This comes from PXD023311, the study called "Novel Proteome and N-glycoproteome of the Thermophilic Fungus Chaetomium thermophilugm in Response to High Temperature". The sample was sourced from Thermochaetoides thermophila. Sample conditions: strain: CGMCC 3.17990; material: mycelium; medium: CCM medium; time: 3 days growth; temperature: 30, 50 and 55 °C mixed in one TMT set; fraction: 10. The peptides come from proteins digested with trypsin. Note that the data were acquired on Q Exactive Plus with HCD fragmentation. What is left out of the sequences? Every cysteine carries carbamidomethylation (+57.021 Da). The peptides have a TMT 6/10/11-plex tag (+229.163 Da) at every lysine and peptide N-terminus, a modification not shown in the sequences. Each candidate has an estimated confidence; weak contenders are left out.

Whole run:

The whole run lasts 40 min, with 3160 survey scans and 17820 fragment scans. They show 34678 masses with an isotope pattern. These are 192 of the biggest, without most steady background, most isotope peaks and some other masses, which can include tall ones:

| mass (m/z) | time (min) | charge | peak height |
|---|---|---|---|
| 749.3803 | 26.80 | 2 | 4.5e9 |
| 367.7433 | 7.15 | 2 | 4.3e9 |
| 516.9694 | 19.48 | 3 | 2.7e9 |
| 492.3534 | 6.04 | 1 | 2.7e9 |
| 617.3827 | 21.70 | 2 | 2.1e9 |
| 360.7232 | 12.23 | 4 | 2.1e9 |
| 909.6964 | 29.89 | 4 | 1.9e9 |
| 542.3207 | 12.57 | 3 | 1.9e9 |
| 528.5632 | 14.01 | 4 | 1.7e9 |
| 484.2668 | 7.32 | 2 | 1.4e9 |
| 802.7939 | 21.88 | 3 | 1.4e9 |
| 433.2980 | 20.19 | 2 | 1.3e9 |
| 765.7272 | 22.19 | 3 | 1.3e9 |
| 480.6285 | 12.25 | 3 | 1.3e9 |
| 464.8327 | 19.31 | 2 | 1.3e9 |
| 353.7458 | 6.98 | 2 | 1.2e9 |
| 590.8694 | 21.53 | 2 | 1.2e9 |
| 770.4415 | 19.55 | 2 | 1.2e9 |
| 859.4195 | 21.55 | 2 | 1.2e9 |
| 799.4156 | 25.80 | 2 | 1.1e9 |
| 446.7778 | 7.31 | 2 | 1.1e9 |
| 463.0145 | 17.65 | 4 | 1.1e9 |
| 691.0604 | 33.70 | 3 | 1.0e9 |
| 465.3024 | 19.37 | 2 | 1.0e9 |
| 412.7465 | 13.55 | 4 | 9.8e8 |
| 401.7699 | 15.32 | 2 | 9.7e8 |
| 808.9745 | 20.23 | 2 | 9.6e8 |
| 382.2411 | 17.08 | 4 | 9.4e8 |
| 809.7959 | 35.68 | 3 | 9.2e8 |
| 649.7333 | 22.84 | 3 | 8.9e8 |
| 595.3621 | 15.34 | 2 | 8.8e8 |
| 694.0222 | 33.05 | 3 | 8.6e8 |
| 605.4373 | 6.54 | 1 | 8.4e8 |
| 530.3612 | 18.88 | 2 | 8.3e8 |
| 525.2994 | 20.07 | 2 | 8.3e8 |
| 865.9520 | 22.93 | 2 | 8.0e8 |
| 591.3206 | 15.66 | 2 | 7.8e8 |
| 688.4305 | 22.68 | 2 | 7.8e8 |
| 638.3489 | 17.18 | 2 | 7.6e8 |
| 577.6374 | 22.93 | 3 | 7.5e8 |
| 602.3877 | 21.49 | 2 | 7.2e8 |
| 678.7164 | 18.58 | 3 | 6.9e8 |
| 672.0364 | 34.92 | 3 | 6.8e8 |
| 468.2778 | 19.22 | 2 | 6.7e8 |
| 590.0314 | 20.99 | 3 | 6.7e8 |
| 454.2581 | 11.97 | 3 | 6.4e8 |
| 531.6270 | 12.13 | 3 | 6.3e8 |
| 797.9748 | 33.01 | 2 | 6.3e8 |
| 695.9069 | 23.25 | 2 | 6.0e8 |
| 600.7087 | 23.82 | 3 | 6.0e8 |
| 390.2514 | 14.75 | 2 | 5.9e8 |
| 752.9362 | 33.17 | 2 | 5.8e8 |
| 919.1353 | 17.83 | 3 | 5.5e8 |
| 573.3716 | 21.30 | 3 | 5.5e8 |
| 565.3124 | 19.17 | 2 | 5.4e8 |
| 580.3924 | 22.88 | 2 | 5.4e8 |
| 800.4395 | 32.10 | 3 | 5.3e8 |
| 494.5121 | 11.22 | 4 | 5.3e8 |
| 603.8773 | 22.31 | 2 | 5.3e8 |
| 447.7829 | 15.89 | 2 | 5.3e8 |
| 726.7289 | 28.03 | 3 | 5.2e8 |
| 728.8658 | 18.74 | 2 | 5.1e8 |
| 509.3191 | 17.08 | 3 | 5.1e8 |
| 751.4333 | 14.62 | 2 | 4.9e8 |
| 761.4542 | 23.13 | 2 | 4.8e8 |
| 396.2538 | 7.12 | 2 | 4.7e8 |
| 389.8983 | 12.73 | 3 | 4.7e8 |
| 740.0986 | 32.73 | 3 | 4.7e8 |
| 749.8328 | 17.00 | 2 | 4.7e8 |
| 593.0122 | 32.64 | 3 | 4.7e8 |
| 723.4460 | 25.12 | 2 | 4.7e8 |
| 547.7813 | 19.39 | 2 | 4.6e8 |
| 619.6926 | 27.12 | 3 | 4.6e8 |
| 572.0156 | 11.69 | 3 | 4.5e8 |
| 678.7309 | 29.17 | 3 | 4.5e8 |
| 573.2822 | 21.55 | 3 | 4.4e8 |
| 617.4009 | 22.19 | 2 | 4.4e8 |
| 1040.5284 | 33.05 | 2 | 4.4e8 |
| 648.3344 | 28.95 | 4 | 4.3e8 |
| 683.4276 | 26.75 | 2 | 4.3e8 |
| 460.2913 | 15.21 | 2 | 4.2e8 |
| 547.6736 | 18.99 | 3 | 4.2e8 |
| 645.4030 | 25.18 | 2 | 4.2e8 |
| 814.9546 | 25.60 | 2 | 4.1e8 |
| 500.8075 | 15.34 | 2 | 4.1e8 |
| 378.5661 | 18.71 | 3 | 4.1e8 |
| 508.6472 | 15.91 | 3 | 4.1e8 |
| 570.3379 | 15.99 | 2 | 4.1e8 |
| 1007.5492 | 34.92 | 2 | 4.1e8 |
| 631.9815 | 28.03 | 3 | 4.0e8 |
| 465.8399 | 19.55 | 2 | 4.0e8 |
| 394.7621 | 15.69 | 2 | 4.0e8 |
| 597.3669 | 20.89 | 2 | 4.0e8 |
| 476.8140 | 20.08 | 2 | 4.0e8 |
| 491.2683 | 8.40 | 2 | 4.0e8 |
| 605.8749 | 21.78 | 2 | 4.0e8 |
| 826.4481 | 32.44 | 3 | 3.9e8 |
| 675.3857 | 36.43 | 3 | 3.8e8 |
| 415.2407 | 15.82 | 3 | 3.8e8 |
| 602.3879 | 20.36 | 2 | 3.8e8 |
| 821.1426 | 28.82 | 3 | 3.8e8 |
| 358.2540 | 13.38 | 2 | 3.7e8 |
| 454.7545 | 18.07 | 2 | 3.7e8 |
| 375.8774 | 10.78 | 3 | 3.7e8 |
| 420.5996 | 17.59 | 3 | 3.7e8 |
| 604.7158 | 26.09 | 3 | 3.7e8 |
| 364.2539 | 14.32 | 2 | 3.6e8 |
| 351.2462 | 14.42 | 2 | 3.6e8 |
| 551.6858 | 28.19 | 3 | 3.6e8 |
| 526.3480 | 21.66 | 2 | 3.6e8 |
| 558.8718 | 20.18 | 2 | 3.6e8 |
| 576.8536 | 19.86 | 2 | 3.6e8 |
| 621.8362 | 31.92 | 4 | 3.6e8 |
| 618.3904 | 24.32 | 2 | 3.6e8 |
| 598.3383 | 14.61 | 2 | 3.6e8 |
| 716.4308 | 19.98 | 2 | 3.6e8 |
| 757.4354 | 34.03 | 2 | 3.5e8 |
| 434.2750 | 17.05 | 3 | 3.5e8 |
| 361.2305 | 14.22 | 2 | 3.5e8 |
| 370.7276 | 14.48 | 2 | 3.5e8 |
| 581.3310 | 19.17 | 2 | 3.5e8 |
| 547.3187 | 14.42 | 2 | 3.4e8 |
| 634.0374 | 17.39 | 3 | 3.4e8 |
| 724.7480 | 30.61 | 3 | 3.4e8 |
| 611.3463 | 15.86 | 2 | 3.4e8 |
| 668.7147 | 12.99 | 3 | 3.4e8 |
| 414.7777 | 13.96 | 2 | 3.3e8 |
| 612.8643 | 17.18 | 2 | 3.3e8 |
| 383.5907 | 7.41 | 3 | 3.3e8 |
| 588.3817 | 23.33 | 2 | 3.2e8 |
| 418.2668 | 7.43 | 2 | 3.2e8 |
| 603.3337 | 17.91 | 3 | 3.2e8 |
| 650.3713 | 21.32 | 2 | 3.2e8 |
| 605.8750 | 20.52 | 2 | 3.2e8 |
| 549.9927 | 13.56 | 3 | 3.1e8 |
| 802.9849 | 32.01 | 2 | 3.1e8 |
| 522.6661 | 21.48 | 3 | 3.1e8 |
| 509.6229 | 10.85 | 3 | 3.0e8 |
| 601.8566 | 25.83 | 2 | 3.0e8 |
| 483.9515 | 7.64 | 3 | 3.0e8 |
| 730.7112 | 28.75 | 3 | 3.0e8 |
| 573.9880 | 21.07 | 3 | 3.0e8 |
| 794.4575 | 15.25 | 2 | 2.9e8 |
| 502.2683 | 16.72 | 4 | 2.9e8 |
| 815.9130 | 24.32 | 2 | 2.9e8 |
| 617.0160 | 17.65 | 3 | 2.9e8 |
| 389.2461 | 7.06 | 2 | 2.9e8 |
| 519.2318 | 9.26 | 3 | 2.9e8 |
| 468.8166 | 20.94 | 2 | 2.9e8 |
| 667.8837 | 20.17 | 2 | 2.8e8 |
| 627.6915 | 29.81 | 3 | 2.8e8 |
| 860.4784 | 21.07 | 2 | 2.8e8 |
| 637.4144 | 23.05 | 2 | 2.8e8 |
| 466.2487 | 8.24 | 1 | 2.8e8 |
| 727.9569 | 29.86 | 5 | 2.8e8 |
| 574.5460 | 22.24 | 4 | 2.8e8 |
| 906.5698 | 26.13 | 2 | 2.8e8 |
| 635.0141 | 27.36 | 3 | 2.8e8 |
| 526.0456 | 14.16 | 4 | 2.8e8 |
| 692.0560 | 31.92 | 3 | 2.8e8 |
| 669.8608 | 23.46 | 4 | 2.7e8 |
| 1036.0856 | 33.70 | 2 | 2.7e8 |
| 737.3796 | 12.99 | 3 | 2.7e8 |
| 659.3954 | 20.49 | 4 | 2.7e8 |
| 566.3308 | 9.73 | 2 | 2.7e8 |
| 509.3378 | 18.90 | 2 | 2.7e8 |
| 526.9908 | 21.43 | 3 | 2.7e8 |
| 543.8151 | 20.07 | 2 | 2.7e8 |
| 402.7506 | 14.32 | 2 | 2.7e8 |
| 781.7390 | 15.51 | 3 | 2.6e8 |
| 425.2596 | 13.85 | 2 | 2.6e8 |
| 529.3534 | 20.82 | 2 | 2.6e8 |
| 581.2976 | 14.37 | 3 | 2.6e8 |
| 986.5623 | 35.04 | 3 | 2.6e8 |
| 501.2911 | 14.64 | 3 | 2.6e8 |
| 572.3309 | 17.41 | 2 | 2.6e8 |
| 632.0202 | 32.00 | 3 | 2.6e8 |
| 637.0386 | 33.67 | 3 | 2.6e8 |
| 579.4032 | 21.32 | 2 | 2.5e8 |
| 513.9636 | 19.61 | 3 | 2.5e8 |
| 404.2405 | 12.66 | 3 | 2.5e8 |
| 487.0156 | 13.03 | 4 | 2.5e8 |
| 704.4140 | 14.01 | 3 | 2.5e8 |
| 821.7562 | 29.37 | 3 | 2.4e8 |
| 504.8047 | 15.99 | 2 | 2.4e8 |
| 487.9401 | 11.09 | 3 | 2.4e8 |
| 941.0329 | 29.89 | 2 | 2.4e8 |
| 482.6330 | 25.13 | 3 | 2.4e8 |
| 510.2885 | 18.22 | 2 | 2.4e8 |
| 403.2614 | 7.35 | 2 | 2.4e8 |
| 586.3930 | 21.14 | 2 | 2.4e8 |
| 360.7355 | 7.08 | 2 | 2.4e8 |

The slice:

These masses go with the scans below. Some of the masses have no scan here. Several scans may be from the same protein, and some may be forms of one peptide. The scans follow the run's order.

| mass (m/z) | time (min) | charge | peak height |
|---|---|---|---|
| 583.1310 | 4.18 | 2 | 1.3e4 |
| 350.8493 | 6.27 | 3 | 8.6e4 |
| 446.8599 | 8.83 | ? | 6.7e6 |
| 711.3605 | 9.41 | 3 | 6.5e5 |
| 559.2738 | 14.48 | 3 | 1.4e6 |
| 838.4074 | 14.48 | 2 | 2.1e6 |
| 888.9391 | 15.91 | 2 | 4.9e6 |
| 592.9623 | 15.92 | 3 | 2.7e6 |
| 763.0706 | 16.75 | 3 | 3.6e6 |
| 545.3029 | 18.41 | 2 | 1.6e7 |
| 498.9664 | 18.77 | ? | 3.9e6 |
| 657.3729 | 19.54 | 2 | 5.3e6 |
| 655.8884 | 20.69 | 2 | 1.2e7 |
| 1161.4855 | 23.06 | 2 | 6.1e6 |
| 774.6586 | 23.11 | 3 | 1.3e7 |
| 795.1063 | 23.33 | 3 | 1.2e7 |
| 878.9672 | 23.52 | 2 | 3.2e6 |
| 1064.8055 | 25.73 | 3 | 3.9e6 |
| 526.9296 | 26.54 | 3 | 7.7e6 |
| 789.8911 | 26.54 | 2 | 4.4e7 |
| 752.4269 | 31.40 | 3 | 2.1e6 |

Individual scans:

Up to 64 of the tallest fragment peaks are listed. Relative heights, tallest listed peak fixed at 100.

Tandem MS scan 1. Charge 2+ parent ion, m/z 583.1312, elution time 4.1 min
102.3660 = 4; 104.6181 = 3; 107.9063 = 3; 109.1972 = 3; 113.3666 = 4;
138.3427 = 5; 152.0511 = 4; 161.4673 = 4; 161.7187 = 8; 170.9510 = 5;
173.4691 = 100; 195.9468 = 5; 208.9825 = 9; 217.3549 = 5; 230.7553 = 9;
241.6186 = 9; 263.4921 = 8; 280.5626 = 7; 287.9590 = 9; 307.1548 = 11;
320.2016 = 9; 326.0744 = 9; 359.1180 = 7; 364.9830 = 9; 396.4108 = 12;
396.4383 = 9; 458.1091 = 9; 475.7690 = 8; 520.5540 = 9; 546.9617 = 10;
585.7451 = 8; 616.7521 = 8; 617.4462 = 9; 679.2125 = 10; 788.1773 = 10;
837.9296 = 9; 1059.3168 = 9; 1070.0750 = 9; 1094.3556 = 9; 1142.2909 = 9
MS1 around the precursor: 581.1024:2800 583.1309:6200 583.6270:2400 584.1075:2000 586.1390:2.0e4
Assignments: nothing assigned
Match: no peptide assigned

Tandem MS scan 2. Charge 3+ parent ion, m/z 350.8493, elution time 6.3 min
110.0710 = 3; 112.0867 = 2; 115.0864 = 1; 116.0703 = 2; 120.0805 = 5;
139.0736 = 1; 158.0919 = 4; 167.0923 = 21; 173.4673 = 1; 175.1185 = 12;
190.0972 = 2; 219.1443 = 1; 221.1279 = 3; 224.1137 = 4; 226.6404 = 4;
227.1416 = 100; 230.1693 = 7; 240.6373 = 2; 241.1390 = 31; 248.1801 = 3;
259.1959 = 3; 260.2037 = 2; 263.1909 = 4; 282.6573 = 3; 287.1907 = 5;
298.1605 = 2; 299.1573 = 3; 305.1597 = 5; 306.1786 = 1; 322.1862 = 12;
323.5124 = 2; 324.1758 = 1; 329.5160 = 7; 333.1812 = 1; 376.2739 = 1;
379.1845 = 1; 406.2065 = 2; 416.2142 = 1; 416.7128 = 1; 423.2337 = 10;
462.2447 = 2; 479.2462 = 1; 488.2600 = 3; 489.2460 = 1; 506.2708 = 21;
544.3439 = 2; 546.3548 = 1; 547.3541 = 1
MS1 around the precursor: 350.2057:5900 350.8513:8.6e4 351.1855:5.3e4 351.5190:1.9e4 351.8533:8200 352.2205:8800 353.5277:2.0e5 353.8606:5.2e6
Assignments: nothing assigned
Match: unassigned

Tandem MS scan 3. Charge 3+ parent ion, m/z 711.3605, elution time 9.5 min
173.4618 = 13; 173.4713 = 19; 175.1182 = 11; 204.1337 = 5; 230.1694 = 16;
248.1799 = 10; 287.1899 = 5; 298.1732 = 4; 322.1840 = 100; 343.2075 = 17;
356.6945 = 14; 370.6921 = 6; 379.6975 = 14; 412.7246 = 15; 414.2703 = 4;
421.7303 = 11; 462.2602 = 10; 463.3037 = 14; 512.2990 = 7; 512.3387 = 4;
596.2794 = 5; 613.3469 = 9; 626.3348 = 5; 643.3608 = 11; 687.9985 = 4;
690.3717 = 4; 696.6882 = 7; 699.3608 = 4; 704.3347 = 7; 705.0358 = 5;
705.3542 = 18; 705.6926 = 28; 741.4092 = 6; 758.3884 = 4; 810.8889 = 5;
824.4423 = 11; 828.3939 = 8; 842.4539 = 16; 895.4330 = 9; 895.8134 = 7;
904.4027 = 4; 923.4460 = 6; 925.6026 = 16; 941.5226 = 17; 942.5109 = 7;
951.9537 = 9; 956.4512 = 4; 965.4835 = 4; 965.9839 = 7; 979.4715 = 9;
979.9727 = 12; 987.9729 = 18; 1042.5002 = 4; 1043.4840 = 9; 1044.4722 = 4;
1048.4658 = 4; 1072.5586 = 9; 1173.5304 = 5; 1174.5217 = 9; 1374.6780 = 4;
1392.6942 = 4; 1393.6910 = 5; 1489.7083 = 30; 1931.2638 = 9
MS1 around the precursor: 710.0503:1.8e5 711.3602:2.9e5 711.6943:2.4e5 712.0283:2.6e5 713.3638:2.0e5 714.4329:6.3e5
Assignments: y1+ +R at 175.1182, y3+ +PA at 343.2075, y6+ +GSR at 643.3608, y6++ at 322.1840, y7+ +N[Deamidated] at 758.3884, y7++ at 379.6975, y11++ at 596.2794, y15++ at 810.8889, y17++ +PQ at 923.4460, b1+ +G at 287.1899, b3+ +PQ at 512.2990, b4+ +T at 613.3469, b5+ +Q at 741.4092, b6+ +T at 842.4539, b7+ +V at 941.5226, b8+ +M at 1072.5586, b11+ +SQS at 1374.6780, b12+ +N[Deamidated] at 1489.7083, b15++ +GSR at 895.4330, b17++ +PA at 979.4715, y6-NH3+ at 626.3348, y7-H2O++ at 370.6921, y8-NH3+ at 828.3939, y9-NH3+ at 956.4512, y10-H2O+ at 1042.5002, y10-NH3+ at 1043.4840, y11-H2O+ at 1173.5304, y11-NH3+ at 1174.5217, b6-H2O+ at 824.4423, prec-H2O+++ at 705.3542, cleaved tag at 230.1694, prec-H2O+++ iso1 at 705.6926, b17++ iso1 at 979.9727
Match: GPQTQTVMSQSN[Deamidated]GSRPAR
Reliability: 0.99

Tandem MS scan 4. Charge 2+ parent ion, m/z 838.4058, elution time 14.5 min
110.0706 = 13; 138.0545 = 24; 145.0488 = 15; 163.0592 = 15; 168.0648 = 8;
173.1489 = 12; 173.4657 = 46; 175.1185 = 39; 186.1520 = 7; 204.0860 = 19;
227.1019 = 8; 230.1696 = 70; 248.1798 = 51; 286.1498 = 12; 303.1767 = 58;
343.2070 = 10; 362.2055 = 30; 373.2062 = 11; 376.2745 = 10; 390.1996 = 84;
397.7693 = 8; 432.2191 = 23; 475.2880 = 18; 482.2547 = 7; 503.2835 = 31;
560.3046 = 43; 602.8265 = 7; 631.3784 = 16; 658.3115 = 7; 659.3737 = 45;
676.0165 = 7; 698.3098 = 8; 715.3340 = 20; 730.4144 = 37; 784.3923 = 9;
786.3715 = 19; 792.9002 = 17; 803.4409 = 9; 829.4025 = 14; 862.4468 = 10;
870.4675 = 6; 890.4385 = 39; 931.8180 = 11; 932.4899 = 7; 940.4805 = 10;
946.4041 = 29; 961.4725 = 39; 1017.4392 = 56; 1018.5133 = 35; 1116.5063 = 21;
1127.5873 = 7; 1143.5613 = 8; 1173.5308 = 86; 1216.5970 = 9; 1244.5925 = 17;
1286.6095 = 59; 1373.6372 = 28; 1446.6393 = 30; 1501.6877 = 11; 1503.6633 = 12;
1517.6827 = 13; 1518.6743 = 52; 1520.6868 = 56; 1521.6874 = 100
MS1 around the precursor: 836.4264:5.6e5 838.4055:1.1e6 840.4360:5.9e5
Assignments: y1+ +R at 175.1185, y2+ +Q at 303.1767, y3+ +E at 432.2191, y5+ +PE at 658.3115, y6+ +G at 715.3340, y7+ +A at 786.3715, y8+ +C at 946.4041, y9+ +A at 1017.4392, y10+ +V at 1116.5063, y11+ +G at 1173.5308, y12+ +I at 1286.6095, b1+ +C at 390.1996, b2+ +I at 503.2835, b3+ +G at 560.3046, b4+ +V at 659.3737, b5+ +A at 730.4144, b6+ +C at 890.4385, b7+ +A at 961.4725, b10+ +GPE at 1244.5925, b11+ +E at 1373.6372, b12+ +Q at 1501.6877, y2-NH3+ at 286.1498, y6-NH3+ at 698.3098, a1+ at 362.2055, a2+ at 475.2880, a4+ at 631.3784, a6+ at 862.4468, a10+ at 1216.5970, prec-H2O++ at 829.4025, internal-PE at 227.1019, cleaved tag at 230.1696
Match: CIGVACAGPEEQR
Reliability: 0.99

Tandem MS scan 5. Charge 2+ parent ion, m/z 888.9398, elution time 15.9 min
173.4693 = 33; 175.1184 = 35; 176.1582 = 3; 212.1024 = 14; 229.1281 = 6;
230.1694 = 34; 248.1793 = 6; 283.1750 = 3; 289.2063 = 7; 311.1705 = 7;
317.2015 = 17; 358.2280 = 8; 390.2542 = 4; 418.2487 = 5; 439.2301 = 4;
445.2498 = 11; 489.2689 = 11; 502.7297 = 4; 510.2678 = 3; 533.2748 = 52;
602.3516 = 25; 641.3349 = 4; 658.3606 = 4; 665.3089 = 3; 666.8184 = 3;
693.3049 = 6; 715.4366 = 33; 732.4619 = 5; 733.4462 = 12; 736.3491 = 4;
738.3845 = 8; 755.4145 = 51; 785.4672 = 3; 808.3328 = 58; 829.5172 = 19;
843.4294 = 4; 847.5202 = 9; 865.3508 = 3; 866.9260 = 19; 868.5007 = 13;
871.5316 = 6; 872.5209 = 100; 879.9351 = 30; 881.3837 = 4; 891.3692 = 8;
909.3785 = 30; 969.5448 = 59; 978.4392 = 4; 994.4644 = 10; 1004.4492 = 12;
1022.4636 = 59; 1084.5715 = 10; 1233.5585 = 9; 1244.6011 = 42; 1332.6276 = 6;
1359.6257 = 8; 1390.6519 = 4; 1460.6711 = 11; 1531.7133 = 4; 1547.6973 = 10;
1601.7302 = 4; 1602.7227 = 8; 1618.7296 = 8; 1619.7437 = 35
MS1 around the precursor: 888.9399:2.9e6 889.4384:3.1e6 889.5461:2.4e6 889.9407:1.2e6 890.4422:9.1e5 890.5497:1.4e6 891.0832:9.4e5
Assignments: y1+ +R at 175.1184, y5+ at 445.2498, y7+ +NV at 658.3606, y8+ +P at 755.4145, y9+ +L at 868.5007, y10+ +T at 969.5448, y11+ +D at 1084.5715, y12+ +C at 1244.6011, y13+ +D at 1359.6257, b1+ +S at 317.2015, b2+ +T at 418.2487, b3+ +D at 533.2748, b4+ +C at 693.3049, b5+ +D at 808.3328, b6+ +T at 909.3785, b7+ +L at 1022.4636, b9+ +PN at 1233.5585, b10+ +V at 1332.6276, b13+ +GAA at 1531.7133, y2-NH3+ at 229.1281, y7-NH3+ at 641.3349, y8-NH3+ at 738.3845, b6-H2O+ at 891.3692, b7-H2O+ at 1004.4492, a1+ at 289.2063, a2+ at 390.2542, a4+ at 665.3089, a6+ at 881.3837, a7+ at 994.4644, prec-H2O++ at 879.9351, internal-PN at 212.1024, internal-PNV at 311.1705, internal-PNVGA at 439.2301, internal-PNVGAA at 510.2678, cleaved tag at 230.1694
Match: STDCDTLPNVGAAAR
Reliability: 0.99

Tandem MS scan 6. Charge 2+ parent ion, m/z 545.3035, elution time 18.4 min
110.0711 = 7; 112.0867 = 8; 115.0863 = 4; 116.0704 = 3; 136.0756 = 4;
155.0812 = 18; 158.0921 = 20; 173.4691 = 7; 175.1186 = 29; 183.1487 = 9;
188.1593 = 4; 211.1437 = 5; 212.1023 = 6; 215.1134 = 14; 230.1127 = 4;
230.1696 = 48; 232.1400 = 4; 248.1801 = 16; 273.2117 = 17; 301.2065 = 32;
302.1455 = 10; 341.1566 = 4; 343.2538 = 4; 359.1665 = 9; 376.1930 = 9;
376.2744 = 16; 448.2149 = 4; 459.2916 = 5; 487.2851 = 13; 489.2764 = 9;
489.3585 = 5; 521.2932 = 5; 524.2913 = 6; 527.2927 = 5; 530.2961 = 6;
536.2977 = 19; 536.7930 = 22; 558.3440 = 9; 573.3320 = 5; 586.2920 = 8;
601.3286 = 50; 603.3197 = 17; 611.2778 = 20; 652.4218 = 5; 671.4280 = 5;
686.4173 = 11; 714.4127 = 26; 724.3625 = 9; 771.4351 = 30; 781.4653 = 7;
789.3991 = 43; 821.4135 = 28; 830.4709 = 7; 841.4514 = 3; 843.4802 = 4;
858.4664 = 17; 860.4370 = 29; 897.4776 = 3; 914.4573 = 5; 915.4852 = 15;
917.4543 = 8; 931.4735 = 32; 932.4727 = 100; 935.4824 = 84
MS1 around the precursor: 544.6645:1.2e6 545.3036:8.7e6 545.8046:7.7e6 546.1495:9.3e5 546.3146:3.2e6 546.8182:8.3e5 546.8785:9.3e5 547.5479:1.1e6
Assignments: y1+ +R at 175.1186, y2+ +G at 232.1400, y4+ +GS at 376.1930, y5+ +L at 489.2764, y6+ +N at 603.3197, y7+ +W at 789.3991, b1+ +A at 301.2065, b2+ +W at 487.2851, b3+ +N at 601.3286, b4+ +L at 714.4127, b5+ +G at 771.4351, b6+ +S at 858.4664, b7+ +G at 915.4852, y1-NH3+ at 158.0921, y2-NH3+ at 215.1134, y3-NH3+ at 302.1455, y4-NH3+ at 359.1665, y6-NH3+ at 586.2920, b7-H2O+ at 897.4776, a1+ at 273.2117, a2+ at 459.2916, a3+ at 573.3320, a4+ at 686.4173, a6+ at 830.4709, prec-H2O++ at 536.2977, prec-NH3++ at 536.7930, Imm-R-NH3 at 112.0867, cleaved tag at 230.1696
Match: AWNLGSGR
Reliability: 0.99

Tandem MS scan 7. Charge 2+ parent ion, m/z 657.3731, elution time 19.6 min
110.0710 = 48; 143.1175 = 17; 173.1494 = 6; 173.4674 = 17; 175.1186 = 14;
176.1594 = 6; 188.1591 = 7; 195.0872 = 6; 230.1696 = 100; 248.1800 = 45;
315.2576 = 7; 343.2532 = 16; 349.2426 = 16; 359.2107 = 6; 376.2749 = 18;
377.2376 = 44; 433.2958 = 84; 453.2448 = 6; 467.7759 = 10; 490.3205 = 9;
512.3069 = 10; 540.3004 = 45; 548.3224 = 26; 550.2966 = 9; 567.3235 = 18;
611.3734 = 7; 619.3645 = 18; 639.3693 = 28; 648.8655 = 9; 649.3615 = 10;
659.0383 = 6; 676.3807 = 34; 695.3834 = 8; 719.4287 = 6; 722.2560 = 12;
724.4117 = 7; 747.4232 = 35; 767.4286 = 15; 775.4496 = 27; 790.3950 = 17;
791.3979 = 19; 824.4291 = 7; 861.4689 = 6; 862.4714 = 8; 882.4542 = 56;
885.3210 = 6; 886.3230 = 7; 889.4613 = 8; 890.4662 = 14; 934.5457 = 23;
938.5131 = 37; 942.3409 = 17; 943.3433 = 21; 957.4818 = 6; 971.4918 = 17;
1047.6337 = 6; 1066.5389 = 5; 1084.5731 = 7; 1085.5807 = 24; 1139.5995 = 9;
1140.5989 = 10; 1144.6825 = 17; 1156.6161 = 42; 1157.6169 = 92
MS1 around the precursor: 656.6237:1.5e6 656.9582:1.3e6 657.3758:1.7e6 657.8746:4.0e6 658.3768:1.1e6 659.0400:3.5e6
Assignments: y1+ +R at 175.1186, y5+ at 567.3235, y6+ +Q at 695.3834, y7+ +E at 824.4291, y8+ +F at 971.4918, b1+ +L at 343.2532, b2+ +F at 490.3205, b3+ +E at 619.3645, b4+ +Q at 747.4232, y4-NH3+ at 453.2448, y5-NH3+ at 550.2966, a1+ at 315.2576, a4+ at 719.4287, prec-NH3++ at 648.8655, cleaved tag at 230.1696, prec-NH3++ iso1 at 649.3615
Match: LFEQPPPTR
Reliability: 0.90

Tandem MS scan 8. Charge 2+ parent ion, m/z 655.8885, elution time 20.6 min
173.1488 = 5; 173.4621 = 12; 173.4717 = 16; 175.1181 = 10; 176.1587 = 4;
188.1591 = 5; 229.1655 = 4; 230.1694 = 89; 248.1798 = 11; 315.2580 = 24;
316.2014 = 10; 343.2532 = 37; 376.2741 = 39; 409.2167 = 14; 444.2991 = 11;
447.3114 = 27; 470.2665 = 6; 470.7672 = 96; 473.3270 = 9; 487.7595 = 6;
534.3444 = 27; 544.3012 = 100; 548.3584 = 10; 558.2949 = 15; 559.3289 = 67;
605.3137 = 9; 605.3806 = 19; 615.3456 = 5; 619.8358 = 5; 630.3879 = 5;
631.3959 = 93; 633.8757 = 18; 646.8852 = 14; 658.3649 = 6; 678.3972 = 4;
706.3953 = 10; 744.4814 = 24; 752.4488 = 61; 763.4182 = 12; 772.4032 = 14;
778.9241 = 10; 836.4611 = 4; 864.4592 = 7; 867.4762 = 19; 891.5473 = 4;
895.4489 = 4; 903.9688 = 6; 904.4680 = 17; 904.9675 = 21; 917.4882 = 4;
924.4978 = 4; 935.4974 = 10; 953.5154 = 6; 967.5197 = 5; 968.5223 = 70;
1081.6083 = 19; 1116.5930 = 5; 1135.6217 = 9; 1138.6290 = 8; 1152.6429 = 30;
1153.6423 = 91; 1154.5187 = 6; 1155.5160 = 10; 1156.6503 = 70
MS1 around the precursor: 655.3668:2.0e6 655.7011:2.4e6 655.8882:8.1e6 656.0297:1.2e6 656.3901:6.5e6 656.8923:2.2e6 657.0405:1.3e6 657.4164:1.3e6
Assignments: y1+ +K at 376.2741, y2+ +A at 447.3114, y3+ +T at 548.3584, y4+ +G at 605.3806, y5+ +F at 752.4488, y6+ +D at 867.4762, y7+ +T at 968.5223, b1+ +I at 343.2532, b2+ +T at 444.2991, b3+ +D at 559.3289, b4+ +F at 706.3953, b5+ +G at 763.4182, b6+ +T at 864.4592, b7+ +A at 935.4974, b7-H2O+ at 917.4882, a1+ at 315.2580, a4+ at 678.3972, prec-H2O++ at 646.8852, cleaved tag at 230.1694
Match: ITDFGTAK
Reliability: 0.99

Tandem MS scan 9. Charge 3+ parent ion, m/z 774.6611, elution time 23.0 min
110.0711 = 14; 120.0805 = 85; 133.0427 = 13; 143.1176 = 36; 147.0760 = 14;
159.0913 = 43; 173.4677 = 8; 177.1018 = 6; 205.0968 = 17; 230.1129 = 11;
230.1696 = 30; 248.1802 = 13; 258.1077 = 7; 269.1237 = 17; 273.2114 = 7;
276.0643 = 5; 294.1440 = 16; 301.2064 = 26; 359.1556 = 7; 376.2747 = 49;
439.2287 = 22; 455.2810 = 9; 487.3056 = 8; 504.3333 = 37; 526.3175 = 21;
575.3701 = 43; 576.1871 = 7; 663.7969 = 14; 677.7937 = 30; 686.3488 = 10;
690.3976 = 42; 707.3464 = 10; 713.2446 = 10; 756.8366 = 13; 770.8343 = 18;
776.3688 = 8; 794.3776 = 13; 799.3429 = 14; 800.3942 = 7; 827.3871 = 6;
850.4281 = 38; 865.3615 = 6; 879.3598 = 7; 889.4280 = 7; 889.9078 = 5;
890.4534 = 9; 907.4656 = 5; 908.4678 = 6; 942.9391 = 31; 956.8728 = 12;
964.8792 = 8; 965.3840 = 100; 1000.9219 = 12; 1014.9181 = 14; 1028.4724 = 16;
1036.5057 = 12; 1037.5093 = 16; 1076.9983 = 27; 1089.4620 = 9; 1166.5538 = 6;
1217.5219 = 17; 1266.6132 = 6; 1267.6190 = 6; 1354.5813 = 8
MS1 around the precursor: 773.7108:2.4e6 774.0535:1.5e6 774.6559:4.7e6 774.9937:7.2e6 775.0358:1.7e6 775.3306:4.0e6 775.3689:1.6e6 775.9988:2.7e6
Assignments: y2+ +GA at 147.0760, y3+ +F at 294.1440, b1+ +A at 301.2064, b3+ +PG at 455.2810, b4+ +A at 526.3175, b5+ +C at 686.3488, b6+ +N at 800.3942, b8+ +CE at 1089.4620, b9+ +Q at 1217.5219, b10+ +H at 1354.5813, b10++ at 677.7937, b11++ +W at 770.8343, b12++ +G at 799.3429, b13++ +C at 879.3598, b15++ +GD at 965.3840, b16++ +V at 1014.9181, b15-NH3++ at 956.8728, a1+ at 273.2114, internal-FG-CO at 177.1018, internal-FG at 205.0968, internal-EQ-CO at 230.1129, internal-EQ at 258.1077, Imm-H at 110.0711, Imm-F at 120.0805, Imm-C(cam) at 133.0427, Imm-W at 159.0913, cleaved tag at 230.1696
Match: APGACNCEQHWGCGDVFGA
Reliability: 0.99

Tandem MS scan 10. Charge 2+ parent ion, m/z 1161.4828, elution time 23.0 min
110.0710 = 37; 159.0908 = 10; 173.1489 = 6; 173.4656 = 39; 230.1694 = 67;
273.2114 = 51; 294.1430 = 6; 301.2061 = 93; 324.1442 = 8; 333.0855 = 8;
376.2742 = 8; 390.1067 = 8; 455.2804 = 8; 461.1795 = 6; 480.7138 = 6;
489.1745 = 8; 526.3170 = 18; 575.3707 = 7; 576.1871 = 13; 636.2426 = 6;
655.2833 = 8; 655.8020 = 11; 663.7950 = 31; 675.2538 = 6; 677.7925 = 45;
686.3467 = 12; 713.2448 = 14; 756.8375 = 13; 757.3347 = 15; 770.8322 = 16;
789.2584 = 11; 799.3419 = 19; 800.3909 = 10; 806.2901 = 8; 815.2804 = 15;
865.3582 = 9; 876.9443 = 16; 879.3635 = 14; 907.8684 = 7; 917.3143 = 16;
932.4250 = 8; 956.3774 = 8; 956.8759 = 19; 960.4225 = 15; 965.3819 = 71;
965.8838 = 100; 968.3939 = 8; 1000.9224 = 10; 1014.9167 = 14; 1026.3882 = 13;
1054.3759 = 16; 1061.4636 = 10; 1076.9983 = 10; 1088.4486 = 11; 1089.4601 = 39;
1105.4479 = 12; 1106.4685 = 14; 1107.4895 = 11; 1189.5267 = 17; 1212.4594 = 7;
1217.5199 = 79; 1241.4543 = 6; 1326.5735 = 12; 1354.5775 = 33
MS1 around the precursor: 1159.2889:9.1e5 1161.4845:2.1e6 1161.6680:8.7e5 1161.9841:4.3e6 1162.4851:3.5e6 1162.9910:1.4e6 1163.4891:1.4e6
Same neutral mass as scan 9, at another charge and at about the same time. Recurring here: scan 9's b10+, b10++, b11++, b12++, b13++, b15++, b16++ and y3+.
Assignments: y3+ +FGA at 294.1430, y9+ at 968.3939, y10+ +H at 1105.4479, b1+ +A at 301.2061, b3+ +PG at 455.2804, b4+ +A at 526.3170, b5+ +C at 686.3467, b6+ +N at 800.3909, b7+ +C at 960.4225, b8+ +E at 1089.4601, b9+ +Q at 1217.5199, b10+ +H at 1354.5775, b10++ at 677.7925, b11++ +W at 770.8322, b12++ +G at 799.3419, b13++ +C at 879.3635, b14++ +G at 907.8684, b15++ +D at 965.3819, b16++ +V at 1014.9167, b17++ +F at 1088.4486, b15-H2O++ at 956.3774, b15-NH3++ at 956.8759, a1+ at 273.2114, a7+ at 932.4250, a8+ at 1061.4636, a9+ at 1189.5267, internal-HW at 324.1442, internal-CGD at 333.0855, internal-GCGD at 390.1067, Imm-H at 110.0710, Imm-W at 159.0908, cleaved tag at 230.1694, b15++ iso1 at 965.8838
Match: APGACNCEQHWGCGDVFGA
Reliability: 0.99

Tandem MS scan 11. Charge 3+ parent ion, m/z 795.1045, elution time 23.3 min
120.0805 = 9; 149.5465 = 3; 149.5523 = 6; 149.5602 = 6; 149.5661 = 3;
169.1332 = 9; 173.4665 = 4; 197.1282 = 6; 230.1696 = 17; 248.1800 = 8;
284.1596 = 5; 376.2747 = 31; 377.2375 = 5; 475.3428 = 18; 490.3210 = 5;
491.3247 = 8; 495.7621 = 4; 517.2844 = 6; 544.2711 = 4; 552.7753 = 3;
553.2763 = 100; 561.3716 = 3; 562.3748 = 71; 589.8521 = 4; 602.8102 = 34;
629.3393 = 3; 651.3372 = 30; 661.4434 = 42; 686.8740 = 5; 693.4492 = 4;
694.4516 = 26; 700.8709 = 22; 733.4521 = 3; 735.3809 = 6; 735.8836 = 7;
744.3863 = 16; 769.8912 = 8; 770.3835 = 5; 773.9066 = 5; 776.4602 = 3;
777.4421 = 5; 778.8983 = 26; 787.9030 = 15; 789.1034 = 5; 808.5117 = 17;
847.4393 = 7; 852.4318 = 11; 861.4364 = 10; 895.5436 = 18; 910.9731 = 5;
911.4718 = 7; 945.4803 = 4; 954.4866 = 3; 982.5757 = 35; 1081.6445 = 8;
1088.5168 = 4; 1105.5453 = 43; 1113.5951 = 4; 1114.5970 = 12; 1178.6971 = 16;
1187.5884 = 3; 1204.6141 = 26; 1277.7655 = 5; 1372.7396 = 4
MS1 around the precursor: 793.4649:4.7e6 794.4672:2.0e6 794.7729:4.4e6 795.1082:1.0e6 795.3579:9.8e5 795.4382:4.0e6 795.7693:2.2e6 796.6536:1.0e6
Assignments: y1+ +K at 376.2747, y2+ +V at 475.3428, y3+ +S at 562.3748, y4+ +V at 661.4434, y5+ +F at 808.5117, y6+ +S at 895.5436, y7+ +S at 982.5757, y8+ +V at 1081.6445, y9+ +P at 1178.6971, y9++ at 589.8521, y10+ +V at 1277.7655, b6++ at 495.7621, b7+ +D at 1105.5453, b7++ at 553.2763, b8+ +V at 1204.6141, b8++ at 602.8102, b9++ +P at 651.3372, b10++ +V at 700.8709, b11++ +S at 744.3863, b12++ +S at 787.9030, b13++ +F at 861.4364, b14++ +V at 910.9731, b15++ +S at 954.4866, b7-NH3+ at 1088.5168, b7-H2O++ at 544.2711, b8-NH3+ at 1187.5884, b11-H2O++ at 735.3809, b12-H2O++ at 778.8983, b13-H2O++ at 852.4318, b15-H2O++ at 945.4803, prec-NH3+++ at 789.1034, internal-VP-CO at 169.1332, internal-VP at 197.1282, internal-PVS at 284.1596, Imm-F at 120.0805, cleaved tag at 230.1696, b11-H2O++ iso1 at 735.8836, b14++ iso1 at 911.4718
Match: SRPQYEDVPVSSFVSVK via the M+1 peak
Reliability: 0.99

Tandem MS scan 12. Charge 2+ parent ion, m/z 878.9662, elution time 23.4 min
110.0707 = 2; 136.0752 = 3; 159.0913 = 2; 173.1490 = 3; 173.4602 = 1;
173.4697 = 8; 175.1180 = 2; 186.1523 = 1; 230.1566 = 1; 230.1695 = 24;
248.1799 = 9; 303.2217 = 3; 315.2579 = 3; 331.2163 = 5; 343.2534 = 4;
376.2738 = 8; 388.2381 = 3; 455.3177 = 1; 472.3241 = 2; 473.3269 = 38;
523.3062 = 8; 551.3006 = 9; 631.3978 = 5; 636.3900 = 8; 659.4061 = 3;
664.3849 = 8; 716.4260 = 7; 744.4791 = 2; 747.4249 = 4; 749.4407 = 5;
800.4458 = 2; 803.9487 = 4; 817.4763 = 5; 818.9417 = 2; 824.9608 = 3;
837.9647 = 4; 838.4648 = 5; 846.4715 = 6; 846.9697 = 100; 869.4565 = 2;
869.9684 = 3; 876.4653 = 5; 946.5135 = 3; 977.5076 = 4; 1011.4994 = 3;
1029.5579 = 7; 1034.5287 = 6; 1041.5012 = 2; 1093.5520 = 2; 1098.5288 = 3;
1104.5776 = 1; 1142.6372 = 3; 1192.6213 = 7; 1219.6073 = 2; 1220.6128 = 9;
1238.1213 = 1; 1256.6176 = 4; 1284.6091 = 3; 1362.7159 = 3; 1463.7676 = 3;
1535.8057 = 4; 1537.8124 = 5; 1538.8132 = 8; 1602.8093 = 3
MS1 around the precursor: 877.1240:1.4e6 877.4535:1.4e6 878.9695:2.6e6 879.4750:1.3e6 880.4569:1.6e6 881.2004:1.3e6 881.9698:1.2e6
Assignments: y1+ +K at 376.2738, y2+ +P at 473.3269, y3+ +W at 659.4061, y4+ +G at 716.4260, y5+ +T at 817.4763, y6+ +E at 946.5135, y7+ +M[Oxidation] at 1093.5520, b1+ +T at 331.2163, b2+ +G at 388.2381, b3+ +Y at 551.3006, b4+ +I at 664.3849, b7+ +M[Oxidation]ET at 1041.5012, b8+ +G at 1098.5288, b9+ +W at 1284.6091, y2-H2O+ at 455.3177, y5-NH3+ at 800.4458, y7-CH4SO+ at 1029.5579, y8-CH4SO+ at 1142.6372, y10-CH4SO+ at 1362.7159, b5-CH4SO+ at 747.4249, b6-CH4SO+ at 876.4653, b7-CH4SO+ at 977.5076, b8-CH4SO+ at 1034.5287, b9-CH4SO+ at 1220.6128, a1+ at 303.2217, a3+ at 523.3062, a4+ at 636.3900, a9+ at 1256.6176, prec-CH4SO++ at 846.9697, prec-H2O++ at 869.9684, Imm-Y at 136.0752, Imm-W at 159.0913, cleaved tag at 230.1695
Match: TGYIM[Oxidation]ETGWPK
Reliability: 0.99

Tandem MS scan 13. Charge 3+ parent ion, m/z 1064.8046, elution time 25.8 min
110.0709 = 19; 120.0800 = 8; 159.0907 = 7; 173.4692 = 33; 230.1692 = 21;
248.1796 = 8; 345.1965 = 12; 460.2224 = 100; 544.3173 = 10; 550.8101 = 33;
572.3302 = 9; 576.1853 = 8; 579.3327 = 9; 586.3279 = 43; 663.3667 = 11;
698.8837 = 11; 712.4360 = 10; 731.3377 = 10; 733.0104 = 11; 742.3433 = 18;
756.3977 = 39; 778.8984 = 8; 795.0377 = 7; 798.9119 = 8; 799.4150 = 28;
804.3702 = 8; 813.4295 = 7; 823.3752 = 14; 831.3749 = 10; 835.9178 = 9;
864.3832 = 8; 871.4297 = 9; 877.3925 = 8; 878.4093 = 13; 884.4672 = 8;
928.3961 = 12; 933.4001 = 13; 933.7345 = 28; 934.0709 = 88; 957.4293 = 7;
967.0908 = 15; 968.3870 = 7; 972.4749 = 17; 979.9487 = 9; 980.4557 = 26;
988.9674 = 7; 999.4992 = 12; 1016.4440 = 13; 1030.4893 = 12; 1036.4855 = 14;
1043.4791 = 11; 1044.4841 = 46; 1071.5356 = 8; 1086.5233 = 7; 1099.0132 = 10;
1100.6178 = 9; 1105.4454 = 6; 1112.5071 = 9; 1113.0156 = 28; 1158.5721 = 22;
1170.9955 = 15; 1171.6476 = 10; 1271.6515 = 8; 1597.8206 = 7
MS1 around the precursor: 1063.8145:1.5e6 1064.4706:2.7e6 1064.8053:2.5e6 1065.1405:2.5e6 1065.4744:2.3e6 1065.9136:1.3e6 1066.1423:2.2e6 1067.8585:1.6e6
Relative to scan 10, the neutral mass is about 870.44 Da heavier. The peaks in common include scan 10's y9+ and y10+. Shifted by that mass, divided by the ion's charge: that scan's b1+ to 1171.6476 (b6+ here), b10++ to 1113.0156 (b15++ here).
Assignments: y9+ at 968.3870, y10+ +H at 1105.4454, b1+ +D at 345.1965, b2+ +D at 460.2224, b5+ +PWK at 1100.6178, b5++ at 550.8101, b6+ +A at 1171.6476, b6++ at 586.3279, b8++ +PG at 663.3667, b9++ +A at 698.8837, b10++ +C at 778.8984, b11++ +N at 835.9178, b13++ +CE at 980.4557, b14++ +Q at 1044.4841, b15++ +H at 1113.0156, internal-PWKA at 712.4360, Imm-H at 110.0709, Imm-F at 120.0800, Imm-W at 159.0907, cleaved tag at 230.1692
Match: DDPWKAPGACNCEQHWGCGDVFGA
Reliability: 0.90

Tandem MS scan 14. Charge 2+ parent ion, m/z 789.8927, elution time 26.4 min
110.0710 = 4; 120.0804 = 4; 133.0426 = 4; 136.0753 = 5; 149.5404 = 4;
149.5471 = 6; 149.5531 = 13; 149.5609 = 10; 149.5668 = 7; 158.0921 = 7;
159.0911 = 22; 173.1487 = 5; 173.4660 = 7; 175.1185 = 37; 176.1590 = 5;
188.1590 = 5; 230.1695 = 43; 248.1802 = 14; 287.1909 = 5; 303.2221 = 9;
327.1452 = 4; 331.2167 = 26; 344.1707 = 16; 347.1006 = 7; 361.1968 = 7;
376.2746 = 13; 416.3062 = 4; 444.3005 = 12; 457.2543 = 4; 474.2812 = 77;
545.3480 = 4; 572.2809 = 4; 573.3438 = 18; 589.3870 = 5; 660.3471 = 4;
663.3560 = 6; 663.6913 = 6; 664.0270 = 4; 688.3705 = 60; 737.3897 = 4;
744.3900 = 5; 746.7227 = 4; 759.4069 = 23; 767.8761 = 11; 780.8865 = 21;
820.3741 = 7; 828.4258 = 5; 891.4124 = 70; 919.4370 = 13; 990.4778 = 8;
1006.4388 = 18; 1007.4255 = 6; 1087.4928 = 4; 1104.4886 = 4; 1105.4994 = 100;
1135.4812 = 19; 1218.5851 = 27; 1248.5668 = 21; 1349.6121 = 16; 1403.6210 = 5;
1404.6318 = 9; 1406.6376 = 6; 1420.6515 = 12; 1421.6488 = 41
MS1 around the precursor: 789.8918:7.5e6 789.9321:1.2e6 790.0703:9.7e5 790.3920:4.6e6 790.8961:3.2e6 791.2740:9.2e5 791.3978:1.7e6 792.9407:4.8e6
Assignments: y1+ +R at 175.1185, y2+ +W at 361.1968, y3+ +L at 474.2812, y5+ +AD at 660.3471, y6+ +C at 820.3741, y7+ +A at 891.4124, y8+ +D at 1006.4388, y9+ +E at 1135.4812, y10+ +L at 1248.5668, b1+ +T at 331.2167, b2+ +L at 444.3005, b3+ +E at 573.3438, b4+ +D at 688.3705, b5+ +A at 759.4069, b6+ +C at 919.4370, b7+ +A at 990.4778, b8+ +D at 1105.4994, b9+ +L at 1218.5851, y1-NH3+ at 158.0921, y2-NH3+ at 344.1707, y3-NH3+ at 457.2543, y4-NH3+ at 572.2809, b8-H2O+ at 1087.4928, a1+ at 303.2221, a2+ at 416.3062, a3+ at 545.3480, prec-H2O++ at 780.8865, internal-DAC at 347.1006, Imm-C(cam) at 133.0426, Imm-W at 159.0911, cleaved tag at 230.1695
Match: TLEDACADLWR
Reliability: 0.99

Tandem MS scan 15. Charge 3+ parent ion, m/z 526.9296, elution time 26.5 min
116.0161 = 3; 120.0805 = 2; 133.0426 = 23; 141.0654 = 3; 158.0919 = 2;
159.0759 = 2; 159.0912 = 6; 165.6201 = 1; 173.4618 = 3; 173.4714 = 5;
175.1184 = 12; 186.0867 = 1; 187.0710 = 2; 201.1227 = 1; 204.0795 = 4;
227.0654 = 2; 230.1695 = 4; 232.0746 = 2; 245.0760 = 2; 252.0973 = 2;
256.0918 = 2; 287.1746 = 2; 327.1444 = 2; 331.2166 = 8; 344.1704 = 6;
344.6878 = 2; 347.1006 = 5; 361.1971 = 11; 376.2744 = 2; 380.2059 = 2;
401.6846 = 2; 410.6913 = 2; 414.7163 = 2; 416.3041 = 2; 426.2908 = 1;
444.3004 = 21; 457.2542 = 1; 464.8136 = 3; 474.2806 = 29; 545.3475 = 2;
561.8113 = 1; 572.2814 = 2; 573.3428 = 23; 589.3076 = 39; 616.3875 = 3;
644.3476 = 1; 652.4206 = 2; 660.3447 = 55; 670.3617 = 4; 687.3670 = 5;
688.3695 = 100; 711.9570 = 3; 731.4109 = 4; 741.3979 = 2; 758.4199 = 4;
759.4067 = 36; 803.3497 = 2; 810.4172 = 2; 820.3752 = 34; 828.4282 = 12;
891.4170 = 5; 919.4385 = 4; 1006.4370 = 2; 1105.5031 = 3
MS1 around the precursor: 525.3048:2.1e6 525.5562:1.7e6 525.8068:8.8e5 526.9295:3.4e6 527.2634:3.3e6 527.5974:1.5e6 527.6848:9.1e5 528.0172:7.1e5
The same neutral mass as scan 14, at another charge and at about the same time. Shared peaks include scan 14's b8+, y1+, y2+, y3+, y5+, y6+, y7+ and y8+.
Assignments: y1+ +R at 175.1184, y2+ +W at 361.1971, y3+ +L at 474.2806, y4+ +D at 589.3076, y5+ +A at 660.3447, y6+ +C at 820.3752, y6++ at 410.6913, y7+ +A at 891.4170, y8+ +D at 1006.4370, b1+ +T at 331.2166, b2+ +L at 444.3004, b3+ +E at 573.3428, b4+ +D at 688.3695, b5+ +A at 759.4067, b6+ +C at 919.4385, b8+ +AD at 1105.5031, y1-NH3+ at 158.0919, y2-NH3+ at 344.1704, y3-NH3+ at 457.2542, y4-NH3+ at 572.2814, y6-NH3+ at 803.3497, y6-H2O++ at 401.6846, b2-H2O+ at 426.2908, b4-H2O+ at 670.3617, b5-H2O+ at 741.3979, a2+ at 416.3041, a3+ at 545.3475, a5+ at 731.4109, internal-DA-CO at 159.0759, internal-DA at 187.0710, internal-AC-CO at 204.0795, internal-ED-H2O at 227.0654, internal-AC at 232.0746, internal-ED at 245.0760, internal-DAC at 347.1006, Imm-C(cam) at 133.0426, Imm-W at 159.0912, cleaved tag at 230.1695
Match: TLEDACADLWR
Reliability: 0.99

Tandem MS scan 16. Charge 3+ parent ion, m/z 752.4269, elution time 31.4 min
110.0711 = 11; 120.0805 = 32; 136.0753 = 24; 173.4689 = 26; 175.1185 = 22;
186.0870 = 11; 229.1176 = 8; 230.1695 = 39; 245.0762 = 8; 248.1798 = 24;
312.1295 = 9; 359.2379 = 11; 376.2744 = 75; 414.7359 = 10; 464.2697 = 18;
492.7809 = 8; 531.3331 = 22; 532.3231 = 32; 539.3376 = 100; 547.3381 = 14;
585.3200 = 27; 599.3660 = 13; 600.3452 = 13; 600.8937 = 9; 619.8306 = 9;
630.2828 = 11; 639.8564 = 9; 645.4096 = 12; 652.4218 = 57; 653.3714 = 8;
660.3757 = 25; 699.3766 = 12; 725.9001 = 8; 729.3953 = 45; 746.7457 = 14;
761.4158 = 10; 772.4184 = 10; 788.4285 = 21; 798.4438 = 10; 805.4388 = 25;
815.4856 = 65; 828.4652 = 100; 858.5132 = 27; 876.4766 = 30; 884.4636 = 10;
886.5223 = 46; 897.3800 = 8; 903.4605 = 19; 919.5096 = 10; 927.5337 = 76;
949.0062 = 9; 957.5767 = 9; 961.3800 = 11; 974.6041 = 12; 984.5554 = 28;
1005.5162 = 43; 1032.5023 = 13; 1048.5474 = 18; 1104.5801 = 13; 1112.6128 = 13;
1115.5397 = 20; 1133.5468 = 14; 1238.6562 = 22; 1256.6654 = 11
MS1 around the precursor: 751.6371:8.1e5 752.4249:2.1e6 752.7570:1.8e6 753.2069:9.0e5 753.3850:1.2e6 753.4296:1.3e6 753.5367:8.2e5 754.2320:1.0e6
Assignments: y1+ +K at 376.2744, y2+ +Y at 539.3376, y3+ +L at 652.4218, y4+ +Y at 815.4856, y5+ +A at 886.5223, b4+ at 729.3953, b5+ +V at 828.4652, b6+ +V at 927.5337, b7+ +G at 984.5554, b8+ +Q at 1112.6128, b10+ +GS at 1256.6654, y14-NH3++ at 884.4636, b10-H2O+ at 1238.6562, prec-NH3+++ at 746.7457, internal-GQ at 186.0870, internal-EV at 229.1176, Imm-Y at 136.0753, cleaved tag at 230.1695
Match: QLEEVVGQGSLAYLYK
Reliability: 0.99

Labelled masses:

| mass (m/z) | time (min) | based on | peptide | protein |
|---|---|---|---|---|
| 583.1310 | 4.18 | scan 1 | not assigned | - |
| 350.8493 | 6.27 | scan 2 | not assigned | - |
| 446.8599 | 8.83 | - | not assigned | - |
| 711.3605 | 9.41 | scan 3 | GPQTQTVMSQSN[Deamidated]GSRPAR | non-specific serine/threonine protein kinase (G0RYN4) |
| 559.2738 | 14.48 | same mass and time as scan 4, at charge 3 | CIGVACAGPEEQR | Probable beta-glucosidase btgE (G0SEU4) |
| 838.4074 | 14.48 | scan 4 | CIGVACAGPEEQR | Probable beta-glucosidase btgE (G0SEU4) |
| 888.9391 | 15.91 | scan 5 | STDCDTLPNVGAAAR | Probable beta-glucosidase btgE (G0SEU4) |
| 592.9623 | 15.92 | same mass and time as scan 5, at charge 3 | STDCDTLPNVGAAAR | Probable beta-glucosidase btgE (G0SEU4) |
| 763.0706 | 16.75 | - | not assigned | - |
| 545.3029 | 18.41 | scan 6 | AWNLGSGR | UDP-glucose 4-epimerase (G0S804) |
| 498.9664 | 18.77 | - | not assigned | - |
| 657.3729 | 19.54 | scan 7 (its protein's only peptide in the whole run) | LFEQPPPTR | GTPase-activator protein for rho-like GTPases-like protein (G0SCH7) (rests on one peptide) |
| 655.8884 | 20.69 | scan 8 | ITDFGTAK | non-specific serine/threonine protein kinase (G0RYN4) |
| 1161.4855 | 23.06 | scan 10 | APGACNCEQHWGCGDVFGA | Probable beta-glucosidase btgE (G0SEU4) |
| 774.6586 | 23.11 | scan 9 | APGACNCEQHWGCGDVFGA | Probable beta-glucosidase btgE (G0SEU4) |
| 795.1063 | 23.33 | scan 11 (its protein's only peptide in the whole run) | SRPQYEDVPVSSFVSVK via the M+1 peak | Exo-beta-1,3-glucanase-like protein (G0S3N2) (rests on one peptide) |
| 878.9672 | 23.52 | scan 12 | TGYIM[Oxidation]ETGWPK | Probable beta-glucosidase btgE (G0SEU4) |
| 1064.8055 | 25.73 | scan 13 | DDPWKAPGACNCEQHWGCGDVFGA | Probable beta-glucosidase btgE (G0SEU4) |
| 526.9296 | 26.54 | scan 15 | TLEDACADLWR | UDP-glucose 4-epimerase (G0S804) |
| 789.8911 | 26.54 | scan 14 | TLEDACADLWR | UDP-glucose 4-epimerase (G0S804) |
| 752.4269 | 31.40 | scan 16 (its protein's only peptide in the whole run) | QLEEVVGQGSLAYLYK | Poly(A) polymerase (G0S6X0) (rests on one peptide) |

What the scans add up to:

- Scans 3 and 8: 2 peptides of non-specific serine/threonine protein kinase (CTHT_0007310, G0RYN4, Chaetomium thermophilum). These scans cover residues 445-452 and 625-642 of its 899 residues.
- Scans 4, 5, 9, 10, 12 and 13: 5 peptides of Probable beta-glucosidase btgE (CTHT_0059730, G0SEU4, Chaetomium thermophilum). These scans cover residues 329-343, 482-492, 496-508 and 529-552 of its 552 residues.
- Scans 6, 14 and 15: 2 peptides of UDP-glucose 4-epimerase (CTHT_0037640, G0S804, Chaetomium thermophilum). These scans cover residues 279-286 and 338-348 of its 375 residues.